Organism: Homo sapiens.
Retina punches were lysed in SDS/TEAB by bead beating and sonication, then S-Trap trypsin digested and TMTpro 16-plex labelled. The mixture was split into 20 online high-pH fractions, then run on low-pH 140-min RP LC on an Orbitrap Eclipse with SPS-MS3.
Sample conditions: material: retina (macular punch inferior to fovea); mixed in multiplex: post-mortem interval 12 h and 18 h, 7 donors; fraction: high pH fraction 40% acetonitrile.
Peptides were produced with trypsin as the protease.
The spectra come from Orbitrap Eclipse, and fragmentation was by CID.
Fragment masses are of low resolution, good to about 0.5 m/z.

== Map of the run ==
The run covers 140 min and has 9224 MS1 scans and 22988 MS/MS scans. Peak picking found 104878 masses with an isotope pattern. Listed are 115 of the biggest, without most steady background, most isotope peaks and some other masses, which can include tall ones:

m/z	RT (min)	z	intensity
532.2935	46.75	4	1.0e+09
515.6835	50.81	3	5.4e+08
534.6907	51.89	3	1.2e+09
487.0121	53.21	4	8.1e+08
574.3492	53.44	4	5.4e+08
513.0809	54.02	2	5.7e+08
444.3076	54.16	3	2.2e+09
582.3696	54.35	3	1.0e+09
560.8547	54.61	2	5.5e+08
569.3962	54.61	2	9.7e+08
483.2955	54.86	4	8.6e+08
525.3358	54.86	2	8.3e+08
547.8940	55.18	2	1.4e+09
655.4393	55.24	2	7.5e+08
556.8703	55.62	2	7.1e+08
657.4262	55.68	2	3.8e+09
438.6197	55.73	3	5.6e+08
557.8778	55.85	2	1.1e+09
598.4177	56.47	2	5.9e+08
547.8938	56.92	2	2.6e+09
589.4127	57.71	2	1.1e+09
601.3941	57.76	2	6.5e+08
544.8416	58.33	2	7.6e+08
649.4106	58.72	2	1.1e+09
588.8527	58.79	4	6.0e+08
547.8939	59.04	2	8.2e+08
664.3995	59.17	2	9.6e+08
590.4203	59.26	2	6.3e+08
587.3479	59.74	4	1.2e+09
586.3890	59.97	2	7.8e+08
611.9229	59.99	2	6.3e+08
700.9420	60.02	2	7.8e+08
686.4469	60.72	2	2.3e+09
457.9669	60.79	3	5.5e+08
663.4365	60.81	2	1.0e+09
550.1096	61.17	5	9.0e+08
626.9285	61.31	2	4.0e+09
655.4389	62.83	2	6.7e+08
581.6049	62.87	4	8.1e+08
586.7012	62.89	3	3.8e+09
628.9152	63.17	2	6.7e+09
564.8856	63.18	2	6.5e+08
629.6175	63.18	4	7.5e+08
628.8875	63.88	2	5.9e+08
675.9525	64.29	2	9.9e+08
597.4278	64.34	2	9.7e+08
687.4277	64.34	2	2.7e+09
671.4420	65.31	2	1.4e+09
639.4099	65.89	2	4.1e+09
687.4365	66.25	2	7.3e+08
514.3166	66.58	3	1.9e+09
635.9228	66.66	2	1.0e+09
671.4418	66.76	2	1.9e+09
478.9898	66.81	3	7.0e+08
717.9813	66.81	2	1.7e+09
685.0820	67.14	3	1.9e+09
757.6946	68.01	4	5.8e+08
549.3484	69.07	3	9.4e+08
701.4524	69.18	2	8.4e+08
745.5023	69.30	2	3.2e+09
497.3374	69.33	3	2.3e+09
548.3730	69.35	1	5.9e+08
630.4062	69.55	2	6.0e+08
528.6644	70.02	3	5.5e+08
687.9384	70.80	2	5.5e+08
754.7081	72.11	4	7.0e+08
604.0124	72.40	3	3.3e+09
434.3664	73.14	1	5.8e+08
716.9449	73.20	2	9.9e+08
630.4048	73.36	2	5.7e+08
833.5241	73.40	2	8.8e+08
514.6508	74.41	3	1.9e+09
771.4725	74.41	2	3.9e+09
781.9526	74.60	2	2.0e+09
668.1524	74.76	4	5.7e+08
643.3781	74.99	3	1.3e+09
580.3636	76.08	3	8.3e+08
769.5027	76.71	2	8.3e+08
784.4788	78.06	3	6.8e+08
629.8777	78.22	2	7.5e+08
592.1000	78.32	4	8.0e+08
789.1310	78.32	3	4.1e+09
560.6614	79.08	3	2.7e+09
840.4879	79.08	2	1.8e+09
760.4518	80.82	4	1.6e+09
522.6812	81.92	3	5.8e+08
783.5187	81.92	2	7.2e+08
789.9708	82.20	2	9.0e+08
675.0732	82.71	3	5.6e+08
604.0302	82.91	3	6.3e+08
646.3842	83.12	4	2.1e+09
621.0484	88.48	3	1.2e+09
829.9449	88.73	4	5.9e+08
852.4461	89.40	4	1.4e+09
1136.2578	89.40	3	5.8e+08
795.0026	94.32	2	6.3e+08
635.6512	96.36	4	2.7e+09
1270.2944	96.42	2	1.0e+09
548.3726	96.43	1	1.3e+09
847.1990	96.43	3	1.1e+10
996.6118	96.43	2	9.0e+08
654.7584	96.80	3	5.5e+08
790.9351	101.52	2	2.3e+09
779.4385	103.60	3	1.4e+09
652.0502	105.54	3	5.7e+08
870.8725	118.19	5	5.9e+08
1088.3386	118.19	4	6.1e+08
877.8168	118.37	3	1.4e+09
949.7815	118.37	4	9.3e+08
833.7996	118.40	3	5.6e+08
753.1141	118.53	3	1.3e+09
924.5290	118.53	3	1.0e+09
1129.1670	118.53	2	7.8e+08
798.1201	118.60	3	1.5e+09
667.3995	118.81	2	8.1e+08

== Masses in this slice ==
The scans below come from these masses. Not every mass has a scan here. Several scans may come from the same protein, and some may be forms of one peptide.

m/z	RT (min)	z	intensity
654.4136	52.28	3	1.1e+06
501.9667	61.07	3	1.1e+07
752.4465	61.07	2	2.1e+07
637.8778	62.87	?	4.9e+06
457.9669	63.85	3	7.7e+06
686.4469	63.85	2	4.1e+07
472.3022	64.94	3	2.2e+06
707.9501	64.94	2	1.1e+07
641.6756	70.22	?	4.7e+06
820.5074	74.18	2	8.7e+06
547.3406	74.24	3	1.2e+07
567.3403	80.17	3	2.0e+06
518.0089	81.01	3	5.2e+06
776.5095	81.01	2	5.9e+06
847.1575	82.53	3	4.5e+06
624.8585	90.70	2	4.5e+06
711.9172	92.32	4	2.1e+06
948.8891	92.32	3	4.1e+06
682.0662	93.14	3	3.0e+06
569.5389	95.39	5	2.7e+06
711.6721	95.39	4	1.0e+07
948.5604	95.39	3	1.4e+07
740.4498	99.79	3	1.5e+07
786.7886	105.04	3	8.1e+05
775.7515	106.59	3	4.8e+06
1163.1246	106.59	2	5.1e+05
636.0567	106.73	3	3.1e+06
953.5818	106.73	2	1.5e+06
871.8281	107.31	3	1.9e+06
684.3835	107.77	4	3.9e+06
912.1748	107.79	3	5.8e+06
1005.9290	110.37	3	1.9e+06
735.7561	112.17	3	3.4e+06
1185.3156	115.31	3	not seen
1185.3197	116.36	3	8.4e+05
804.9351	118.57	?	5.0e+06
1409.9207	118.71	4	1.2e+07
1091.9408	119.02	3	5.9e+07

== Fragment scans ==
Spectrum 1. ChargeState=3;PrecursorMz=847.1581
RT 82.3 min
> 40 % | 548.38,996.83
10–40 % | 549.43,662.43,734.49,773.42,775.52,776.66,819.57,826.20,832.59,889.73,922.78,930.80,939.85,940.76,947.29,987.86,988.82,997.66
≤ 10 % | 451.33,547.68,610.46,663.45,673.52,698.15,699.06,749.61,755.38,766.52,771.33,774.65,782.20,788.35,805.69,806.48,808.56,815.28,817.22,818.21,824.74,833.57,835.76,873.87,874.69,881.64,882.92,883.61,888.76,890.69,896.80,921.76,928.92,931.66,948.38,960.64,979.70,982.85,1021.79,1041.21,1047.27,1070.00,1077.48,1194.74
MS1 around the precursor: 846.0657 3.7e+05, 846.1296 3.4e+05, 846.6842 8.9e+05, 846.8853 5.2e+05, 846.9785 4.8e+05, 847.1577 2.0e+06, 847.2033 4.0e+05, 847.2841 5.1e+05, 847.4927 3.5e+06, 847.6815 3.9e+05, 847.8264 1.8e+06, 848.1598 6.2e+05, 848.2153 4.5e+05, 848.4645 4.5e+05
Matched peaks:
996.83,b20²⁺
548.38,y2
662.43,y3
939.85,b19²⁺
549.43,y2 iso1
826.20,b16²⁺
832.59,y5
775.52,y4
451.33,y1
881.64,b8
663.45,y3 iso1
1194.74,b11
960.64,y7
833.57,y5 iso1
698.15,b13²⁺
673.52,y11²⁺
882.92,b18²⁺
766.52,b7
610.46,b5
Interpretation: VFHLLGVDTLVVTNAAGGLNPK(+304.21)
Estimated probability: 99%
Lower-ranked matches: none
Protein: Purine nucleoside phosphorylase (PNP, P00491)

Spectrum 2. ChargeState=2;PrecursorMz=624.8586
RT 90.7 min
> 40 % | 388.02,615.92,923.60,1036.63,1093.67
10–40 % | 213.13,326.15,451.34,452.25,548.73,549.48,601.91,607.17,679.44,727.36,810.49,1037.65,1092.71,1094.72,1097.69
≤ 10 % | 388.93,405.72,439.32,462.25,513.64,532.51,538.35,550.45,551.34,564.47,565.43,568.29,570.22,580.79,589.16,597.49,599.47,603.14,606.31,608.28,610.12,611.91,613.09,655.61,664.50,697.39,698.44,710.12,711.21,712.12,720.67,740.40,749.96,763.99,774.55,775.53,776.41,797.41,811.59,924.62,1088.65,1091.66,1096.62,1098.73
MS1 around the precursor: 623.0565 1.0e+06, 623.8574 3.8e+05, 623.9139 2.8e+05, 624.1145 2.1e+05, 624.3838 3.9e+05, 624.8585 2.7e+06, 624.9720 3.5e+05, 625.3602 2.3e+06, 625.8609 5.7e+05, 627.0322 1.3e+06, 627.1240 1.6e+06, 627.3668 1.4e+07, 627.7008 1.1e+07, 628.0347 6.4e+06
Matched peaks:
1093.67,b7
1036.63,b6
923.60,b5
615.92,p-H2O²⁺
810.49,b4
1094.72,b7 iso1
1037.65,b6 iso1
679.44,b3
213.13,y2
326.15,y3
565.43,b2
924.62,b5 iso1
811.59,b4 iso1
797.41,y7
439.32,y4
Interpretation: (+304.21)-FINMLLGH
Estimated probability: 99%
Lower-ranked matches: none
Protein: Exportin-T (XPOT, O43592)

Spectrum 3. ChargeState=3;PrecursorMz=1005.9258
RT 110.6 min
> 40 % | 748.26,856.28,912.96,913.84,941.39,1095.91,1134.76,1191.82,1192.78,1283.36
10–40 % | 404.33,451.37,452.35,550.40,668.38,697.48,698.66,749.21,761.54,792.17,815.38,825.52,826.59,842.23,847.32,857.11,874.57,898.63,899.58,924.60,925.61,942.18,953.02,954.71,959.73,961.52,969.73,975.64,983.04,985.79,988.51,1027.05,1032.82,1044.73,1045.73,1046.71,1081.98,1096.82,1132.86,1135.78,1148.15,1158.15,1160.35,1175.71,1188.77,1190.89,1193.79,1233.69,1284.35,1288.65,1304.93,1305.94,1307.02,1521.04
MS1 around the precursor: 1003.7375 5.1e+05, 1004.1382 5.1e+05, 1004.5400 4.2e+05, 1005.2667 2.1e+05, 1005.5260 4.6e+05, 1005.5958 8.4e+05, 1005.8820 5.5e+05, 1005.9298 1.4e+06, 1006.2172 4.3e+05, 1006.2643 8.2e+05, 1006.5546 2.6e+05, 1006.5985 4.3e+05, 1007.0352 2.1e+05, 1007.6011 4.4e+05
Matched peaks:
941.39,b15²⁺
912.96,b14²⁺
856.28,b13²⁺
748.26,b11²⁺
1134.76,y7
1283.36,b21²⁺
1191.82,y8
1095.91,b18²⁺
1160.35,b19²⁺
1135.78,y7 iso1
451.37,y1
825.52,y4
1046.71,b17²⁺
1233.69,b20²⁺
697.48,y3
898.63,b5
826.59,y4 iso1
1304.93,y9
1305.94,y9 iso1
924.60,y5
792.17,b12²⁺
452.35,y1 iso1
1521.04,y11
550.40,y2
761.54,b4
1175.71,y19-H2O²⁺
404.33,b1
899.58,b5 iso1
Interpretation: (+304.21)-VPFIHVGN(+0.98)QVVSELGPIVQFVK(+304.21)
Estimated probability: 75%
Lower-ranked matches: (+304.21)-VPFIHVGNQ(+0.98)VVSELGPIVQFVK(+304.21), probability 20%
The fragments leave the site open.
Protein: Metaxin-2 (MTX2, O75431)

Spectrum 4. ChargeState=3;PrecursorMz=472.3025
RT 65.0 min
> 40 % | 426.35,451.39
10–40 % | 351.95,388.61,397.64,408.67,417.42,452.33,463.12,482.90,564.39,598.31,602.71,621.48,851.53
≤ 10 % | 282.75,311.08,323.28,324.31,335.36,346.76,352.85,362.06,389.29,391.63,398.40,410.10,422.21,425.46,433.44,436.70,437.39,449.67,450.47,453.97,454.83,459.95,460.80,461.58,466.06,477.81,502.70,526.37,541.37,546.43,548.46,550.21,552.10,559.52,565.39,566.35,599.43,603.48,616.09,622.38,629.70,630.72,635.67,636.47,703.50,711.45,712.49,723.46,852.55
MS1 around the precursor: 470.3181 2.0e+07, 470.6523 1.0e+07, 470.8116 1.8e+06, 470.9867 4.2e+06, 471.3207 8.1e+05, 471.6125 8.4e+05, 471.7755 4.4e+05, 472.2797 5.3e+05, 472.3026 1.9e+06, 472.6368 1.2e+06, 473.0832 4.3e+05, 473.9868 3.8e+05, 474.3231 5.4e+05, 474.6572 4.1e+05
Matched peaks:
451.39,y1
426.35,b6²⁺
851.53,b6
482.90,b7²⁺
452.33,y1 iso1
397.64,y5²⁺ or b5²⁺
621.48,y3
564.39,y2
417.42,b6-H2O²⁺
852.55,b6 iso1
565.39,y2 iso1
723.46,b4
Interpretation: (+304.21)-GIFTAGLK(+304.21)
Estimated probability: 99%
Lower-ranked matches: none
Protein: Isoform 3 of Phosphatidate cytidylyltransferase, mitochondrial (TAMM41, Q96BW9-3)

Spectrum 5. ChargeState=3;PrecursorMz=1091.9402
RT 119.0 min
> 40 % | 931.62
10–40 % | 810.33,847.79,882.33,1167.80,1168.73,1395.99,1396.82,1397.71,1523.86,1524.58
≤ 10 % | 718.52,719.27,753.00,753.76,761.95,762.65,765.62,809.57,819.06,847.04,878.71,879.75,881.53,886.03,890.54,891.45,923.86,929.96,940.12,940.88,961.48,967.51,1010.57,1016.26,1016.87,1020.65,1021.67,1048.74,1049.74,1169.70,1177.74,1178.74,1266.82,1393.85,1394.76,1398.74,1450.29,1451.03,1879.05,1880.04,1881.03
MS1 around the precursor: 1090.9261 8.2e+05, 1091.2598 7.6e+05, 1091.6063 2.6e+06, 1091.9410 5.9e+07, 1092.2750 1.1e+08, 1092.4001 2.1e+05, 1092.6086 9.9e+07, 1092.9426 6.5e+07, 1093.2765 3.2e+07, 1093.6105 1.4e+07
Matched peaks:
1395.99,y13
847.04,b13²⁺
940.12,b15²⁺
1048.74,b7
1020.65,a7
890.54,b14²⁺
1049.74,b7 iso1
1879.05,b15
Interpretation: (+304.21)-FVDVLGLEEESLGSVPAPAC(+57.02)ALLLLFPL
Estimated probability: 60%
Lower-ranked matches: other, probability 40%
Protein: Ubiquitin carboxyl-terminal hydrolase isozyme L1 (UCHL1, P09936), if the peptide is right

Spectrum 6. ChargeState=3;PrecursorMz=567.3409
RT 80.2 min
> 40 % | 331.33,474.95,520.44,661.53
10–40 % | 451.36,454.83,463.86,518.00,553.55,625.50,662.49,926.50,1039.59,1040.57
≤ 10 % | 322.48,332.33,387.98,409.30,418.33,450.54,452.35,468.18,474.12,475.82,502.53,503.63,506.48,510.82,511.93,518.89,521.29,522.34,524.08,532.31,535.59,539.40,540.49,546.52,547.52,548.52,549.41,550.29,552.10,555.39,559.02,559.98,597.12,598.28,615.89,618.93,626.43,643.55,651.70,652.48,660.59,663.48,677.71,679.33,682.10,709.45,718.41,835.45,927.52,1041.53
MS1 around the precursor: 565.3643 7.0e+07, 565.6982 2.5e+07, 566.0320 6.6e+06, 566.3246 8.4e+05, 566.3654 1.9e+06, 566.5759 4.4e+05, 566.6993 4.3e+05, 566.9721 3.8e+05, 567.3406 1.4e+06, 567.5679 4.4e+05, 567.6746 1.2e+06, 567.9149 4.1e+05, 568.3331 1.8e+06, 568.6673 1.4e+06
Matched peaks:
661.53,y3
520.44,b6²⁺
331.33,y3²⁺
1039.59,b6
451.36,y1
662.49,y3 iso1
625.50,b8²⁺
1040.57,b6 iso1
463.86,b5²⁺
454.83,b5-H2O²⁺
926.50,b5
643.55,y3-H2O
452.35,y1 iso1
387.98,y4²⁺
927.52,b5 iso1
532.31,b2
679.33,b3
Interpretation: (+304.21)-NIFSC(+57.02)LPLK(+304.21)
Estimated probability: 98%
Lower-ranked matches: none
Protein: Epoxide hydrolase 4 (EPHX4, Q8IUS5)

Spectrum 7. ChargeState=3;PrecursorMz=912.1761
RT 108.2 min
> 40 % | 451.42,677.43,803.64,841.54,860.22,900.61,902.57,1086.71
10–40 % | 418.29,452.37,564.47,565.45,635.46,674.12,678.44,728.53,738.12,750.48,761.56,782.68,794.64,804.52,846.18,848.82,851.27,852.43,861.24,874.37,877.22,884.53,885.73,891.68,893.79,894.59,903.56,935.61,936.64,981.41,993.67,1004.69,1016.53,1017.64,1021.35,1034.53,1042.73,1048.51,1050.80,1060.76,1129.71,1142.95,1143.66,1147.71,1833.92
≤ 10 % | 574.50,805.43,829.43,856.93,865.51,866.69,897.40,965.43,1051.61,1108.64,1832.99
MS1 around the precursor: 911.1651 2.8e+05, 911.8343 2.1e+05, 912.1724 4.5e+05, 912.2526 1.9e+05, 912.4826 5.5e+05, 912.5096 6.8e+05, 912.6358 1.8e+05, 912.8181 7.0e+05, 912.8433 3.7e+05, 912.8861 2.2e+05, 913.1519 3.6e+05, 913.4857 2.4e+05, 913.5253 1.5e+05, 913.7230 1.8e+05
Matched peaks:
803.64,b11²⁺
451.42,y1
677.43,y3
860.22,b12²⁺
902.57,y5
1142.95,b17²⁺
1016.53,y6
674.12,b9²⁺
884.53,y5-H2O
678.44,y3 iso1
903.56,y5 iso1
761.56,b4
1147.71,b7
738.12,b10²⁺
452.37,y1 iso1
1017.64,y6 iso1
794.64,y11²⁺ or b11-H2O²⁺
1034.53,b6
1833.92,b13 iso1
851.27,y12²⁺ or b12-H2O²⁺
1129.71,y7
1832.99,b13
965.43,b14²⁺
574.50,b7²⁺
Interpretation: (+304.21)-ETLISWLQAQMLNPQPEK(+304.21)
Estimated probability: 99%
Lower-ranked matches: none
Protein: Exportin-T (XPOT, O43592)

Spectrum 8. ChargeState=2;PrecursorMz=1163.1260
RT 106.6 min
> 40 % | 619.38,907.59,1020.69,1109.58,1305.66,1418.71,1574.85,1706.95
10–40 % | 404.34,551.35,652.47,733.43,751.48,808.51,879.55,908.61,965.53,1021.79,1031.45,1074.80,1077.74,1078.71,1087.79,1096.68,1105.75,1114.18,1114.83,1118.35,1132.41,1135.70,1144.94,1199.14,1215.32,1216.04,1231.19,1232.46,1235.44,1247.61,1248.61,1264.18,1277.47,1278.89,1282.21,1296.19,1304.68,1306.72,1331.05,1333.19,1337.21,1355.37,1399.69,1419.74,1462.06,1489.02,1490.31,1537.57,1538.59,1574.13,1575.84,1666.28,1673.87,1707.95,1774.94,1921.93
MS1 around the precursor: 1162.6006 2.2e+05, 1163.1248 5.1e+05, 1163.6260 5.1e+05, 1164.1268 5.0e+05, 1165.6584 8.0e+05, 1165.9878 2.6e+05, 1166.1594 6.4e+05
Matched peaks:
619.38,y5
1305.66,y11
1020.69,b7
1706.95,b13
1574.85,y14
1418.71,y12
907.59,b6
1248.61,y10
1077.74,b8
1921.93,y17
1575.84,y14 iso1
1306.72,y11 iso1
1774.94,y16
751.48,b4
1707.95,b13 iso1
1021.79,b7 iso1
652.47,b3
404.34,b1
1673.87,y15
808.51,b5
879.55,a6
733.43,b4-H2O
551.35,b2
1419.74,y12 iso1
908.61,b6 iso1
1078.71,b8 iso1
965.53,y8
Interpretation: (+304.21)-VFTVGVLGPWAC(+57.02)DPIFSR
Estimated probability: 99%
Lower-ranked matches: none
Protein: Retinal guanylyl cyclase 1 (GUCY2D, Q02846)

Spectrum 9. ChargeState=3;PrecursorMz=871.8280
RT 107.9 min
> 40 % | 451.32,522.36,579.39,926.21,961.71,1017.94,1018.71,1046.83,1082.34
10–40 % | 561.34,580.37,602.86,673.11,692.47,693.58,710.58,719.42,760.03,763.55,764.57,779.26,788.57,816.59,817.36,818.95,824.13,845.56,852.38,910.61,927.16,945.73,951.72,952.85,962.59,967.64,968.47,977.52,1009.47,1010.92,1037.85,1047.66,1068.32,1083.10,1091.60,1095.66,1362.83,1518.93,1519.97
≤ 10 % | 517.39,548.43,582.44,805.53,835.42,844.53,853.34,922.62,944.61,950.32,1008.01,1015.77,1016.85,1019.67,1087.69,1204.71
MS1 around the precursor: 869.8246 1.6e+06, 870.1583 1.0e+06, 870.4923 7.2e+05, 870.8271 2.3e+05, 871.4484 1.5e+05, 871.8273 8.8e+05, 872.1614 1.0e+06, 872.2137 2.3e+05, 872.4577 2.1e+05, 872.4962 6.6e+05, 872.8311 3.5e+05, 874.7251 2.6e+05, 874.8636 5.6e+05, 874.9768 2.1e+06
Matched peaks:
961.71,b17²⁺
1046.83,b19²⁺
579.39,y3
1082.34,b20²⁺
926.21,b16²⁺
522.36,y2
1017.94,b18²⁺
451.32,y1
692.47,y4
824.13,b14²⁺
580.37,y3 iso1
788.57,b13²⁺
760.03,b12²⁺
719.42,b3
673.11,b10-H2O²⁺
852.38,b15²⁺
1519.97,b12 iso1
763.55,y5
1518.93,b12
693.58,y4 iso1
710.58,b11²⁺
967.64,y7
1362.83,b10
816.59,b4
910.61,y6
1095.66,y9
1091.60,b7
561.34,y3-H2O
835.42,y15²⁺
548.43,y9²⁺
944.61,b6
Interpretation: (+304.21)-WLDPGAFGTLGVGAGFALGAK(+304.21)
Estimated probability: 99%
Lower-ranked matches: none
Protein: 2-hydroxyacyl-CoA lyase 2 (ILVBL, A1L0T0)

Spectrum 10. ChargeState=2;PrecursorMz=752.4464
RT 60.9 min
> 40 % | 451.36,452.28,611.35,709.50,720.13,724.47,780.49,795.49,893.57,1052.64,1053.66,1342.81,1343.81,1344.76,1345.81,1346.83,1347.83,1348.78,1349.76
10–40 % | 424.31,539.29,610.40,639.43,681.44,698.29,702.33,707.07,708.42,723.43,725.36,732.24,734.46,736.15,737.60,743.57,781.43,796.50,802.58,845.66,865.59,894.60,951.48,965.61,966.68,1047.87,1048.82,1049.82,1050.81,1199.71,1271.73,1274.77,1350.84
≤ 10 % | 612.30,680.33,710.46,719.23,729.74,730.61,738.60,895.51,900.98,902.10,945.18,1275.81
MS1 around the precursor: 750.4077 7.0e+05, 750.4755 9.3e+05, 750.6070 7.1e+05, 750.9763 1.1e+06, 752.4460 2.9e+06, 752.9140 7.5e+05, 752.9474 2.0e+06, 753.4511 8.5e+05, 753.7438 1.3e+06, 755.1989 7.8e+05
Matched peaks:
1052.64,y7
709.50,b4
795.49,y4
611.35,y2
893.57,b6
724.47,y3
780.49,b5
451.36,y1
610.40,b3
894.60,y5
743.57,p-H2O²⁺
965.61,y6
681.44,a4
725.36,y3 iso1
539.29,b2
865.59,a6
424.31,a1
796.50,y4 iso1
781.43,b5 iso1
966.68,y6 iso1
710.46,b4 iso1
895.51,y5 iso1
612.30,y2 iso1
Interpretation: (+304.21)-FSAVALC(+57.02)K(+304.21)
Estimated probability: 99%
Lower-ranked matches: none
Protein: Ubiquitin carboxyl-terminal hydrolase isozyme L1 (UCHL1, P09936)

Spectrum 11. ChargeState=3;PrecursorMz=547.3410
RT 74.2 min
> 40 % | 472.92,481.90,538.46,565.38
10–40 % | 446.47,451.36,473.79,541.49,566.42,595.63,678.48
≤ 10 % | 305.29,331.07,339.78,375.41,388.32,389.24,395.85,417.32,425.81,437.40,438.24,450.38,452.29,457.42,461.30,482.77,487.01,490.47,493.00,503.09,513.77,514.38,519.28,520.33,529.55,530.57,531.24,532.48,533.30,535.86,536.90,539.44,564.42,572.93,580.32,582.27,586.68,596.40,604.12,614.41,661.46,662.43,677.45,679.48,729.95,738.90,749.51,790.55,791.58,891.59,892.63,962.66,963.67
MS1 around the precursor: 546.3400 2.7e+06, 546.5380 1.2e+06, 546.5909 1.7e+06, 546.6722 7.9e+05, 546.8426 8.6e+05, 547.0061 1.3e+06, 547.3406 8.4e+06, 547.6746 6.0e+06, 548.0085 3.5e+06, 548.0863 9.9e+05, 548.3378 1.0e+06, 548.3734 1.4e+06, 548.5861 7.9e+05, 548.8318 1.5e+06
Matched peaks:
472.92,b7-H2O²⁺
538.46,b8²⁺
481.90,b7²⁺
565.38,y2
451.36,y1
678.48,y3
541.49,p-H2O³⁺
595.63,b9²⁺
446.47,b6²⁺
566.42,y2 iso1
437.40,b6-H2O²⁺
661.46,y3-NH3
790.55,b5
962.66,b7
679.48,y3 iso1
452.29,y1 iso1
425.81,y5²⁺
891.59,b6
395.85,b5²⁺
677.45,b4
662.43,y3-NH3 iso1
749.51,y4
791.58,b5 iso1
892.63,b6 iso1
Interpretation: (+304.21)-MGLALTALNK(+304.21)
Estimated probability: 99%
Lower-ranked matches: none
Protein: Small glutamine-rich tetratricopeptide repeat-containing protein beta (SGTB, Q96EQ0)

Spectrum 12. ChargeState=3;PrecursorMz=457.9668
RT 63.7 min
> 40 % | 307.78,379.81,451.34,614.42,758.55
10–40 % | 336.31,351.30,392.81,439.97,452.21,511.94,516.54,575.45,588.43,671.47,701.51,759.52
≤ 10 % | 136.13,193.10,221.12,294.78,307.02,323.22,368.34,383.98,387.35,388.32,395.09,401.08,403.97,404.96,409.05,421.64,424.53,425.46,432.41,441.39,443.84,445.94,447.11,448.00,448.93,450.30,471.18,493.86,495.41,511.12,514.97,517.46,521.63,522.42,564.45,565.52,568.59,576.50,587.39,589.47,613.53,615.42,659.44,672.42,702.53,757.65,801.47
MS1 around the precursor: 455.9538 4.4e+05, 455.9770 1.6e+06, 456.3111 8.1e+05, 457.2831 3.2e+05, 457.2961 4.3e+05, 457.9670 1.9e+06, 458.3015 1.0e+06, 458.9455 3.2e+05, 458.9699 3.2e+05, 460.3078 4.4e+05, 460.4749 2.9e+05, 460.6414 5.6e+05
Matched peaks:
379.81,b5²⁺
451.34,y1
758.55,b5
307.78,y2²⁺
614.42,y2
336.31,y3²⁺
588.43,b3
701.51,b4
351.30,b4²⁺
671.47,y3
759.52,b5 iso1
392.81,y4²⁺
452.21,y1 iso1
615.42,y2 iso1
136.13,imm(Y)
589.47,b3 iso1
702.53,b4 iso1
672.42,y3 iso1
Interpretation: (+304.21)-VLALGYK(+304.21)
Estimated probability: 98%
Lower-ranked matches: none
Protein: Endoplasmic reticulum transmembrane helix translocase (ATP13A1, Q9HD20)

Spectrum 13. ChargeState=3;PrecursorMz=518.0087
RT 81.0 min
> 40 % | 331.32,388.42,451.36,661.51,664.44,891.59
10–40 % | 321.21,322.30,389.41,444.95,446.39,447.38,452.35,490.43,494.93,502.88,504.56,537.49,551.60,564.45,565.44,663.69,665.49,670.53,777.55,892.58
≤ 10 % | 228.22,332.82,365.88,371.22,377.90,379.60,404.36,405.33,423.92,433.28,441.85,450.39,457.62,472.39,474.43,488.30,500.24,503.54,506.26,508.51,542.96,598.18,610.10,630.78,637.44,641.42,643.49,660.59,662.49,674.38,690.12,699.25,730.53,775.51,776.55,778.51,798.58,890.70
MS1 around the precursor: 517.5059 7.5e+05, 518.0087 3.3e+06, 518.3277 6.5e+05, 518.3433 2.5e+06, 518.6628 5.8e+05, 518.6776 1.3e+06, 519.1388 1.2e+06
Matched peaks:
331.32,y3²⁺
451.36,y1
664.44,b3
661.51,y3
891.59,b5
388.42,y4²⁺
777.55,b4
551.60,b7²⁺
446.39,b5²⁺
564.45,y2
892.58,b5 iso1
444.95,y5²⁺
665.49,b3 iso1
537.49,a2
662.49,y3 iso1
778.51,b4 iso1
643.49,y3-H2O
775.51,y4
Interpretation: (+304.21)-FLVLNPIK(+304.21)
Estimated probability: 99%
Lower-ranked matches: none
Protein: MAP/microtubule affinity-regulating kinase 3 (MARK3, P27448)

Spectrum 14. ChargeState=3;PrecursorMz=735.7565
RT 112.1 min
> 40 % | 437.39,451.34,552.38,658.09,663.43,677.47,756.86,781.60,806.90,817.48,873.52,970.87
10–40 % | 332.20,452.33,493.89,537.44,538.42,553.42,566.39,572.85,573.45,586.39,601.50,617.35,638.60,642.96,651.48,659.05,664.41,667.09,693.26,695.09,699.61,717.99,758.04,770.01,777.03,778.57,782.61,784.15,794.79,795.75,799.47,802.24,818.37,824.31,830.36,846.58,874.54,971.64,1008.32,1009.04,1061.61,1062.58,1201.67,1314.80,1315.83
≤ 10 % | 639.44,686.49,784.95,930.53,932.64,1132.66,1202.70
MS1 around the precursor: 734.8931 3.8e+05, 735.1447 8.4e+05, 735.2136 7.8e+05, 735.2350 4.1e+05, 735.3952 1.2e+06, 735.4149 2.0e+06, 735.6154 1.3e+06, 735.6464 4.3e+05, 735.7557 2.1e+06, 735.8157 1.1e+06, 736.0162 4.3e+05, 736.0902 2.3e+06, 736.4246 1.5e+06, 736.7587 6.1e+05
Matched peaks:
873.52,y5
658.09,b12-H2O²⁺
437.39,y5²⁺
663.43,y3
817.48,b7
451.34,y1
695.09,y10²⁺
638.60,y9²⁺
572.85,y8²⁺
332.20,y3²⁺
874.54,y5 iso1
1061.61,b9
493.89,y6²⁺
617.35,b5
818.37,b7 iso1
601.50,b11-H2O²⁺
537.44,y7²⁺
664.41,y3 iso1
1201.67,b11-H2O
1062.58,b9 iso1
667.09,b12²⁺
566.39,y2
799.47,b7-H2O
452.33,y1 iso1
1132.66,b10
930.53,b8
1202.70,b11-H2O iso1
Interpretation: LEQFVSILMASIPLPDK(+304.21)
Estimated probability: 99%
Lower-ranked matches: none
Protein: Purine nucleoside phosphorylase (PNP, P00491)

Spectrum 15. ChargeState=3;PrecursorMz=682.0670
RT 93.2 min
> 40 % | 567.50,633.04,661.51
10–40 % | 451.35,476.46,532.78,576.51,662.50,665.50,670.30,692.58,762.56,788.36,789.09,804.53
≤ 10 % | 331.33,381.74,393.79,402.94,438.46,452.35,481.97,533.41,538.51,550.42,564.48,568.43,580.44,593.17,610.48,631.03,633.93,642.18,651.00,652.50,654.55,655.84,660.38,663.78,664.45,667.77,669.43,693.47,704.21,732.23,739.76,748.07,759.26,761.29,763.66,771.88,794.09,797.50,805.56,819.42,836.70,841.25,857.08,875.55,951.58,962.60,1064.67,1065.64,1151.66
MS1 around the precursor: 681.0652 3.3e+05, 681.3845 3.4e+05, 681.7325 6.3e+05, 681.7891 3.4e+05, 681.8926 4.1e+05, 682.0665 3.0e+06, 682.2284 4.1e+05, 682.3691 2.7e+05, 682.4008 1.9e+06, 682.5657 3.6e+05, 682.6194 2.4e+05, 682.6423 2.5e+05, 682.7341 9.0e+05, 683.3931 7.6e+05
Matched peaks:
661.51,y3
567.50,b8-H2O²⁺
633.04,b9-H2O²⁺
692.58,b10²⁺
451.35,y1
662.50,y3 iso1
576.51,b8²⁺
476.46,b6²⁺
762.56,y4
670.30,y9²⁺
804.53,b5
532.78,b7²⁺
564.48,y2
763.66,y4 iso1
452.35,y1 iso1
1064.67,b7
951.58,b6
875.55,y5-H2O
331.33,y3²⁺
797.50,b12²⁺
962.60,y6-H2O
805.56,b5 iso1
1065.64,b7 iso1
1151.66,b8
Interpretation: (+304.21)-MAPTVFLSMTPLK(+304.21)
Estimated probability: 99%
Lower-ranked matches: none
Protein: Sideroflexin-4 (SFXN4, Q6P4A7)

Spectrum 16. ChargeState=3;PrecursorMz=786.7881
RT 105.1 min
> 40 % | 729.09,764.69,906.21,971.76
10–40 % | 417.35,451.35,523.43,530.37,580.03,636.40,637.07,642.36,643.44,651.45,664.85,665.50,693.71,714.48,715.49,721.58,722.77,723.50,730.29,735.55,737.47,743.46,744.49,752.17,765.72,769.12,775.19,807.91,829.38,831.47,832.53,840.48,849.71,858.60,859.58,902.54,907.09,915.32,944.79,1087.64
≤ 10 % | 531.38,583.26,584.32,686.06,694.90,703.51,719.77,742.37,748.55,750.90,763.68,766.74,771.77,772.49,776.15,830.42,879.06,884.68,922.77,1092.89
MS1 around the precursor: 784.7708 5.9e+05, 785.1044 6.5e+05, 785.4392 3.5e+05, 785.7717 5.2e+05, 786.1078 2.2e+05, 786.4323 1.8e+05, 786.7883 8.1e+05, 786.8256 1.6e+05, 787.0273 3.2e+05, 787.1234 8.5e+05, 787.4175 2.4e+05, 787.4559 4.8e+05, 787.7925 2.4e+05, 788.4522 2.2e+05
Matched peaks:
906.21,b16-H2O²⁺
729.09,b12²⁺
764.69,b13²⁺
971.76,b17²⁺
693.71,b11²⁺
530.37,y4
858.60,b15²⁺
744.49,y6
831.47,y7
902.54,y8
417.35,y3
643.44,y5
915.32,b16²⁺
1087.64,y11
832.53,y7 iso1
1092.89,b19²⁺
531.38,y4 iso1
884.68,y8-H2O
Interpretation: (+304.21)-MAQSPILLLGGAASTLLQNR
Estimated probability: 90%
Lower-ranked matches: none
Protein: 2-hydroxyacyl-CoA lyase 2 (ILVBL, A1L0T0)

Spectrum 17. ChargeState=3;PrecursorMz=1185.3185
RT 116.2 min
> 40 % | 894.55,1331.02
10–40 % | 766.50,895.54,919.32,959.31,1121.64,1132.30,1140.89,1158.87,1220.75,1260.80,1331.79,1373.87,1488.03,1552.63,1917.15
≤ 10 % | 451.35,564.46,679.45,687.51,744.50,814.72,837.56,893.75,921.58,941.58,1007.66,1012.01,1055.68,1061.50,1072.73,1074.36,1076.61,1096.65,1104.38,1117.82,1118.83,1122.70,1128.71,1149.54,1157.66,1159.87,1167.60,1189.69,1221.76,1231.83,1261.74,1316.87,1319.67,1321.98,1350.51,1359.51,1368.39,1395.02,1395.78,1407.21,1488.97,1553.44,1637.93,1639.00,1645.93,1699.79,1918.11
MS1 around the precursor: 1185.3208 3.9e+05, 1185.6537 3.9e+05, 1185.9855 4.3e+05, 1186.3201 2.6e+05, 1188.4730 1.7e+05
Matched peaks:
1331.02,b23²⁺
894.55,y6
1121.64,y8
1552.63,b28²⁺
895.54,y6 iso1
1220.75,y9
1917.15,b16
959.31,b16²⁺
766.50,y4
1260.80,b9
1158.87,b20-H2O²⁺
1373.87,b10
1221.76,y9 iso1
1918.11,b16 iso1
451.35,y1
1637.93,y13
837.56,y5
893.75,b15-H2O²⁺
1359.51,b24²⁺
1122.70,y8 iso1
679.45,y3
1167.60,b20²⁺
1007.66,y7
564.46,y2
1261.74,b9 iso1
1321.98,b23-H2O²⁺
1395.02,b25²⁺
1189.69,b8
1645.93,b13
1076.61,b7
1639.00,y13 iso1
744.50,b11²⁺
Interpretation: (+304.21)-TISENLNLALNSASAIGC(+57.02)TVVNIGASDLK(+304.21)
Estimated probability: 99%
Lower-ranked matches: none
Protein: Plastin-1 (PLS1, Q14651)

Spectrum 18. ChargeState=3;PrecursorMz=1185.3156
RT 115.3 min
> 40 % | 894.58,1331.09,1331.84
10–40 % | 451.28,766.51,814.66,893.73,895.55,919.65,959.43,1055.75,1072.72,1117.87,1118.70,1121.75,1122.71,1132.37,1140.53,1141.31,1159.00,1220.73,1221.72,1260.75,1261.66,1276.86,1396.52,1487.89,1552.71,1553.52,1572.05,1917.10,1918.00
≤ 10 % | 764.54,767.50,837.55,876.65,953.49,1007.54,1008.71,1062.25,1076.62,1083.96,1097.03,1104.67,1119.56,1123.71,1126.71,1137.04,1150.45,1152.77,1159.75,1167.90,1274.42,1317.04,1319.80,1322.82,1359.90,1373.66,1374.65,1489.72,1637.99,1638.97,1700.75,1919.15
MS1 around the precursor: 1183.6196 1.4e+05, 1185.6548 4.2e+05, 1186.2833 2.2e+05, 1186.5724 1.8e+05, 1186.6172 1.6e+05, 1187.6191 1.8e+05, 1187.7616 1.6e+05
The same precursor as scan 17. Recurring here: scan 17's y1, y4, y5, y6, y7, y8, y9 and y13.
Matched peaks:
1331.09,b23²⁺
894.58,y6
895.55,y6 iso1
1121.75,y8
1220.73,y9
1260.75,b9
1918.00,b16 iso1
1917.10,b16
1487.89,b11
766.51,y4
1261.66,b9 iso1
1552.71,b28²⁺
451.28,y1
1122.71,y8 iso1
893.73,b15-H2O²⁺
837.55,y5
1637.99,y13
1167.90,b20²⁺
1638.97,y13 iso1
1076.62,b7
1319.80,y10
1104.67,y8-NH3
1007.54,y7
767.50,y4 iso1
1274.42,b22²⁺
Interpretation: (+304.21)-TISENLNLALNSASAIGC(+57.02)TVVNIGASDLK(+304.21)
Estimated probability: 90%
Lower-ranked matches: none
Protein: Plastin-1 (PLS1, Q14651)

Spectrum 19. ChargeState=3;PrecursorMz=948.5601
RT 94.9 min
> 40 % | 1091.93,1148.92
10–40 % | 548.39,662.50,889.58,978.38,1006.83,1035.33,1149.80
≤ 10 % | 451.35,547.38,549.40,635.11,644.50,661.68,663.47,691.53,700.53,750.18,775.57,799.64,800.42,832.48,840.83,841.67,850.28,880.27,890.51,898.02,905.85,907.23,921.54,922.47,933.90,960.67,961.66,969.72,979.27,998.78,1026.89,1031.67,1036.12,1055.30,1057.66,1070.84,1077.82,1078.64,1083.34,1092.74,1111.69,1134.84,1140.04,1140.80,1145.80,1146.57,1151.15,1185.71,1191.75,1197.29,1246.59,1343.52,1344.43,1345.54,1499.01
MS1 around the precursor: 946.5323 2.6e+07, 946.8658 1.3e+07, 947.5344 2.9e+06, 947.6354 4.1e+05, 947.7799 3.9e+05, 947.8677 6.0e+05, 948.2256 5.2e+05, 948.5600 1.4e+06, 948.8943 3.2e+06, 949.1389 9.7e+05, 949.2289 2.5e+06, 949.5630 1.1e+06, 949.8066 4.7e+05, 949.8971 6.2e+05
Relative to scan 1, this peptide measures about 304.21 Da heavier. Recurring here: that scan's y1, y2, y3, y4, y5 and y7. Shifted by that mass, divided by the ion's charge: that scan's b7 to 1070.84, b11 to 1499.01, b13²⁺ to 850.28, b16²⁺ to 978.38, b18²⁺ to 1035.33.
Matched peaks:
1148.92,b20²⁺
1091.93,b19²⁺
548.39,y2
978.38,b16²⁺
662.50,y3
889.58,y6
1006.83,b17²⁺
1035.33,b18²⁺
799.64,b12²⁺
750.18,b11²⁺
549.40,y2 iso1
832.48,y5
907.23,b14²⁺
850.28,b13²⁺
451.35,y1
960.67,y7
890.51,y6 iso1
663.47,y3 iso1
898.02,b14-H2O²⁺
775.57,y4
700.53,b10²⁺
1070.84,b7
1031.67,y8
1246.59,y10
1499.01,b11
961.66,y7 iso1
Interpretation: (+304.21)-VFHLLGVDTLVVTNAAGGLNPK(+304.21)
Estimated probability: 99%
Lower-ranked matches: none
Protein: Purine nucleoside phosphorylase (PNP, P00491)

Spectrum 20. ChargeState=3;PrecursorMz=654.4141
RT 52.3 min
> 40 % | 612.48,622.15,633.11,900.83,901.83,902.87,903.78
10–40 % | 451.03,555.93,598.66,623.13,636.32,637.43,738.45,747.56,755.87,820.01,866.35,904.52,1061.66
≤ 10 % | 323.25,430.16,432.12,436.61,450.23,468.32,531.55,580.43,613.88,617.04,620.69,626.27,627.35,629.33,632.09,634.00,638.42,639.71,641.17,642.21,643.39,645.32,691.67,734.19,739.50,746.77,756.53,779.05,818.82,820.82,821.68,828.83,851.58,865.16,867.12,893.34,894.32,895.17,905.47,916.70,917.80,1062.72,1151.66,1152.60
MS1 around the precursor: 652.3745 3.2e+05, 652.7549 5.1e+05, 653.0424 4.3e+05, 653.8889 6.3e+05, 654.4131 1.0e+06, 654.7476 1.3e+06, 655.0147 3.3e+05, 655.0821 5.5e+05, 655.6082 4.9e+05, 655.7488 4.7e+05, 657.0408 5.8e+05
Matched peaks:
612.48,b5²⁺
451.03,b2²⁺
555.93,b4²⁺
738.45,y4
637.43,y3
1061.66,y7
755.87,b8²⁺
691.67,b7²⁺
851.58,y5
468.32,b1
739.50,y4 iso1
1062.72,y7 iso1
580.43,y2
531.55,y7²⁺
Interpretation: (+304.21)-YK(+304.21)PLITGEK(+304.21)
Estimated probability: 99%
Lower-ranked matches: none
Protein: Serine/threonine-protein kinase Nek1 (NEK1, Q96PY6)

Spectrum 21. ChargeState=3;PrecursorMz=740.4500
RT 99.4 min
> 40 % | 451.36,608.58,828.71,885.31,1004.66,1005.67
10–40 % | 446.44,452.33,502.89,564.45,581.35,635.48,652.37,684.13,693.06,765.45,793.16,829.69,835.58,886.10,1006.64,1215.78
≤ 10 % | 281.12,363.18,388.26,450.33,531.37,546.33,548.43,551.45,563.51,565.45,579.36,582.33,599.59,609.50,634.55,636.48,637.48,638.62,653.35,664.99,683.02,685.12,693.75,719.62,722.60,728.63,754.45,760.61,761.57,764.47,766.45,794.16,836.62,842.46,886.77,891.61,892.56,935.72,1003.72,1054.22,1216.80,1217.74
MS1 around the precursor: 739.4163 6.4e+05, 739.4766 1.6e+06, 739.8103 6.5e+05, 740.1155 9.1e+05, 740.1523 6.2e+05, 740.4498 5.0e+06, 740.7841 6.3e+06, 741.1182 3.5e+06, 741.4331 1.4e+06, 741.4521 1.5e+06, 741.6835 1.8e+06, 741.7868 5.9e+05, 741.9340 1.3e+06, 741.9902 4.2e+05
Matched peaks:
608.58,y9²⁺
1004.66,b6
885.31,b14²⁺
828.71,b13²⁺
451.36,y1
1005.67,b6 iso1
564.45,y2
684.13,b10-H2O²⁺
452.33,y1 iso1
1215.78,y9
446.44,b5²⁺
835.58,y5
635.48,y3
793.16,b12²⁺
693.06,b10²⁺
760.61,b4
764.47,y4
891.61,b5
1216.80,y9 iso1
565.45,y2 iso1
728.63,b11²⁺
836.62,y5 iso1
664.99,y10²⁺
636.48,y3 iso1
719.62,b11-H2O²⁺
634.55,b9-H2O²⁺
531.37,b2
761.57,b4 iso1
Interpretation: (+304.21)-LLTQMLPPSVAEALK(+304.21)
Estimated probability: 99%
Lower-ranked matches: none
Protein: Retinal guanylyl cyclase 1 (GUCY2D, Q02846)

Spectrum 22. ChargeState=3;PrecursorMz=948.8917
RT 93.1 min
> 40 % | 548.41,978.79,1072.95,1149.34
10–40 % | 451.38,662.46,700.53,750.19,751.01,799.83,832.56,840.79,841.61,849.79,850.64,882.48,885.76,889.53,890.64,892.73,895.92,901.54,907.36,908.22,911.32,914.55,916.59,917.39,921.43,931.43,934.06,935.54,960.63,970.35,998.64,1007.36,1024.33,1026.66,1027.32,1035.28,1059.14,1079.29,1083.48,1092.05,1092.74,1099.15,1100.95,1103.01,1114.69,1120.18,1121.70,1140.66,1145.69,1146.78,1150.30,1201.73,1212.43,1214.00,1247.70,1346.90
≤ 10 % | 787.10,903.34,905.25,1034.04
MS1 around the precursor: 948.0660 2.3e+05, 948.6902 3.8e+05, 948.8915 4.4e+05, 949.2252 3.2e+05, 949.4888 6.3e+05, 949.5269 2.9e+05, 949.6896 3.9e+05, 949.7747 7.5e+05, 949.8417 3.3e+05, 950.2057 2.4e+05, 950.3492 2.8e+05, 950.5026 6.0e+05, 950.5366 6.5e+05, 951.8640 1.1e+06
Compared with scan 19, the neutral mass is about 0.99 Da heavier. The peaks in common include that scan's b16²⁺, b20²⁺, y1, y2, y3, y5, y6 and y7.
Matched peaks:
1149.34,b20²⁺
548.41,y2
978.79,b16²⁺
750.19,b11²⁺
799.83,b12²⁺
889.53,y6
1007.36,b17²⁺
1079.29,y19²⁺
890.64,y6 iso1
662.46,y3
1146.78,y9
451.38,y1
700.53,b10²⁺
960.63,y7
1247.70,y10
914.55,b5
832.56,y5
1346.90,y11
Interpretation: (+304.21)-VFHLLGVDTLVVTN(+0.98)AAGGLNPK(+304.21)
Estimated probability: 90%
Lower-ranked matches: none
Protein: Purine nucleoside phosphorylase (PNP, P00491)

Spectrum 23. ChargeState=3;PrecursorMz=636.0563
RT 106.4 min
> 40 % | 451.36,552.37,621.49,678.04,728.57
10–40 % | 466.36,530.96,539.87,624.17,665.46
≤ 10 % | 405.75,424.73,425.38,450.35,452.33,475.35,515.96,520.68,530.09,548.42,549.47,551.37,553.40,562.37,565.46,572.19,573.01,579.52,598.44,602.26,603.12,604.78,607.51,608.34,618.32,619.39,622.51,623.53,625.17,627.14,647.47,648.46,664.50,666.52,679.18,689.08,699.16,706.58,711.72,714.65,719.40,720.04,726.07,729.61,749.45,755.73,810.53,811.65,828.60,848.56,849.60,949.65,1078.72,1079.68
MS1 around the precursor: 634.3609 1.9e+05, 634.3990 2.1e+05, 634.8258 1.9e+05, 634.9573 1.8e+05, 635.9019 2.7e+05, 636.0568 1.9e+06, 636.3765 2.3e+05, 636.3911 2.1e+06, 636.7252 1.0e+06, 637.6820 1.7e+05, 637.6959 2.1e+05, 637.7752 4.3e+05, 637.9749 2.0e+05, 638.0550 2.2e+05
Matched peaks:
728.57,b10²⁺
678.04,b9²⁺
451.36,y1
621.49,b8²⁺
552.37,y2
530.96,b7-H2O²⁺
539.87,b7²⁺
466.36,b6-H2O²⁺
665.46,y3
452.33,y1 iso1
647.47,y3-H2O
553.40,y2 iso1
810.53,y4-H2O
749.45,b4
848.56,b5
1078.72,b7
828.60,y4
475.35,b6²⁺
849.60,b5 iso1
666.52,y3 iso1
811.65,y4-H2O iso1
949.65,b6
648.46,y3-H2O iso1
1079.68,b7 iso1
Interpretation: (+304.21)-ALLFVTEYLTK(+304.21)
Estimated probability: 99%
Lower-ranked matches: none
Protein: Exportin-T (XPOT, O43592)

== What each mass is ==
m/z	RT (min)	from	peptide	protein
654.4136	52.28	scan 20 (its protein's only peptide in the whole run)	(+304.21)-YK(+304.21)PLITGEK(+304.21)	NEK1 (rests on one peptide)
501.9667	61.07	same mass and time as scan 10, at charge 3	(+304.21)-FSAVALC(+57.02)K(+304.21)	UCHL1
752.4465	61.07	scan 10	(+304.21)-FSAVALC(+57.02)K(+304.21)	UCHL1
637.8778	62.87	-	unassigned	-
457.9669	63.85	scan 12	(+304.21)-VLALGYK(+304.21)	ATP13A1
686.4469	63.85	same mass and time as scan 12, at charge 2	(+304.21)-VLALGYK(+304.21)	ATP13A1
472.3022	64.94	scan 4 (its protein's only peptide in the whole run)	(+304.21)-GIFTAGLK(+304.21)	TAMM41 (rests on one peptide)
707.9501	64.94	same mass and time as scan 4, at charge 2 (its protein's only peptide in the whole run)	(+304.21)-GIFTAGLK(+304.21)	TAMM41 (rests on one peptide)
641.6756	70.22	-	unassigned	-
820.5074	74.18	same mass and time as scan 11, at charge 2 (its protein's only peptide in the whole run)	(+304.21)-MGLALTALNK(+304.21)	SGTB (rests on one peptide)
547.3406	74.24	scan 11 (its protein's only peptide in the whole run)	(+304.21)-MGLALTALNK(+304.21)	SGTB (rests on one peptide)
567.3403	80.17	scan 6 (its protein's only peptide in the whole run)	(+304.21)-NIFSC(+57.02)LPLK(+304.21)	EPHX4 (rests on one peptide)
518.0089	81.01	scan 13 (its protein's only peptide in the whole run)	(+304.21)-FLVLNPIK(+304.21)	MARK3 (rests on one peptide)
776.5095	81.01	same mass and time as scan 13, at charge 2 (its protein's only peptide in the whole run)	(+304.21)-FLVLNPIK(+304.21)	MARK3 (rests on one peptide)
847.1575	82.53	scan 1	VFHLLGVDTLVVTNAAGGLNPK(+304.21)	PNP
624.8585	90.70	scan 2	(+304.21)-FINMLLGH	XPOT
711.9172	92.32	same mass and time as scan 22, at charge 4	(+304.21)-VFHLLGVDTLVVTN(+0.98)AAGGLNPK(+304.21)	PNP
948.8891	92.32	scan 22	(+304.21)-VFHLLGVDTLVVTN(+0.98)AAGGLNPK(+304.21)	PNP
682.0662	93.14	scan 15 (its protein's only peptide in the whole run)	(+304.21)-MAPTVFLSMTPLK(+304.21)	SFXN4 (rests on one peptide)
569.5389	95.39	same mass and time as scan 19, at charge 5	(+304.21)-VFHLLGVDTLVVTNAAGGLNPK(+304.21)	PNP
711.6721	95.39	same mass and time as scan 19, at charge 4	(+304.21)-VFHLLGVDTLVVTNAAGGLNPK(+304.21)	PNP
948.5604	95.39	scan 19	(+304.21)-VFHLLGVDTLVVTNAAGGLNPK(+304.21)	PNP
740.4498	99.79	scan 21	(+304.21)-LLTQMLPPSVAEALK(+304.21)	GUCY2D
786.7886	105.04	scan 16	(+304.21)-MAQSPILLLGGAASTLLQNR	ILVBL
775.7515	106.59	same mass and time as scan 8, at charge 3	(+304.21)-VFTVGVLGPWAC(+57.02)DPIFSR	GUCY2D
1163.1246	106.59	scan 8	(+304.21)-VFTVGVLGPWAC(+57.02)DPIFSR	GUCY2D
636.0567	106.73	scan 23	(+304.21)-ALLFVTEYLTK(+304.21)	XPOT
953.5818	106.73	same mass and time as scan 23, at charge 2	(+304.21)-ALLFVTEYLTK(+304.21)	XPOT
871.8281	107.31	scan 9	(+304.21)-WLDPGAFGTLGVGAGFALGAK(+304.21)	ILVBL
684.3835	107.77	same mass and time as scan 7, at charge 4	(+304.21)-ETLISWLQAQMLNPQPEK(+304.21)	XPOT
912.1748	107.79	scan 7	(+304.21)-ETLISWLQAQMLNPQPEK(+304.21)	XPOT
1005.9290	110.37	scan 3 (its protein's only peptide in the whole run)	(+304.21)-VPFIHVGN(+0.98)QVVSELGPIVQFVK(+304.21) (site uncertain)	MTX2 (rests on one peptide)
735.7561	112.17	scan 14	LEQFVSILMASIPLPDK(+304.21)	PNP
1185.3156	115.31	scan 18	(+304.21)-TISENLNLALNSASAIGC(+57.02)TVVNIGASDLK(+304.21)	PLS1
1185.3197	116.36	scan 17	(+304.21)-TISENLNLALNSASAIGC(+57.02)TVVNIGASDLK(+304.21)	PLS1
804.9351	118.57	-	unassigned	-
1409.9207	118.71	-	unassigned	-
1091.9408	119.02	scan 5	(+304.21)-FVDVLGLEEESLGSVPAPAC(+57.02)ALLLLFPL (uncertain)	UCHL1, if the peptide is right

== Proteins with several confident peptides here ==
- Scans 1, 14, 19 and 22: 2 peptides of Purine nucleoside phosphorylase (PNP, P00491). These scans cover residues 102-123 and 271-287 of its 289 residues.
- Scans 2, 7 and 23: 3 peptides of Exportin-T (XPOT, O43592). These scans cover residues 81-98, 110-120 and 226-233 of its 962 residues.
- Scans 8 and 21: 2 peptides of Retinal guanylyl cyclase 1 (GUCY2D, Q02846). These scans cover residues 53-70 and 852-866 of its 1103 residues.
- Scans 9 and 16: 2 peptides of 2-hydroxyacyl-CoA lyase 2 (ILVBL, A1L0T0). These scans cover residues 138-157 and 487-507 of its 632 residues.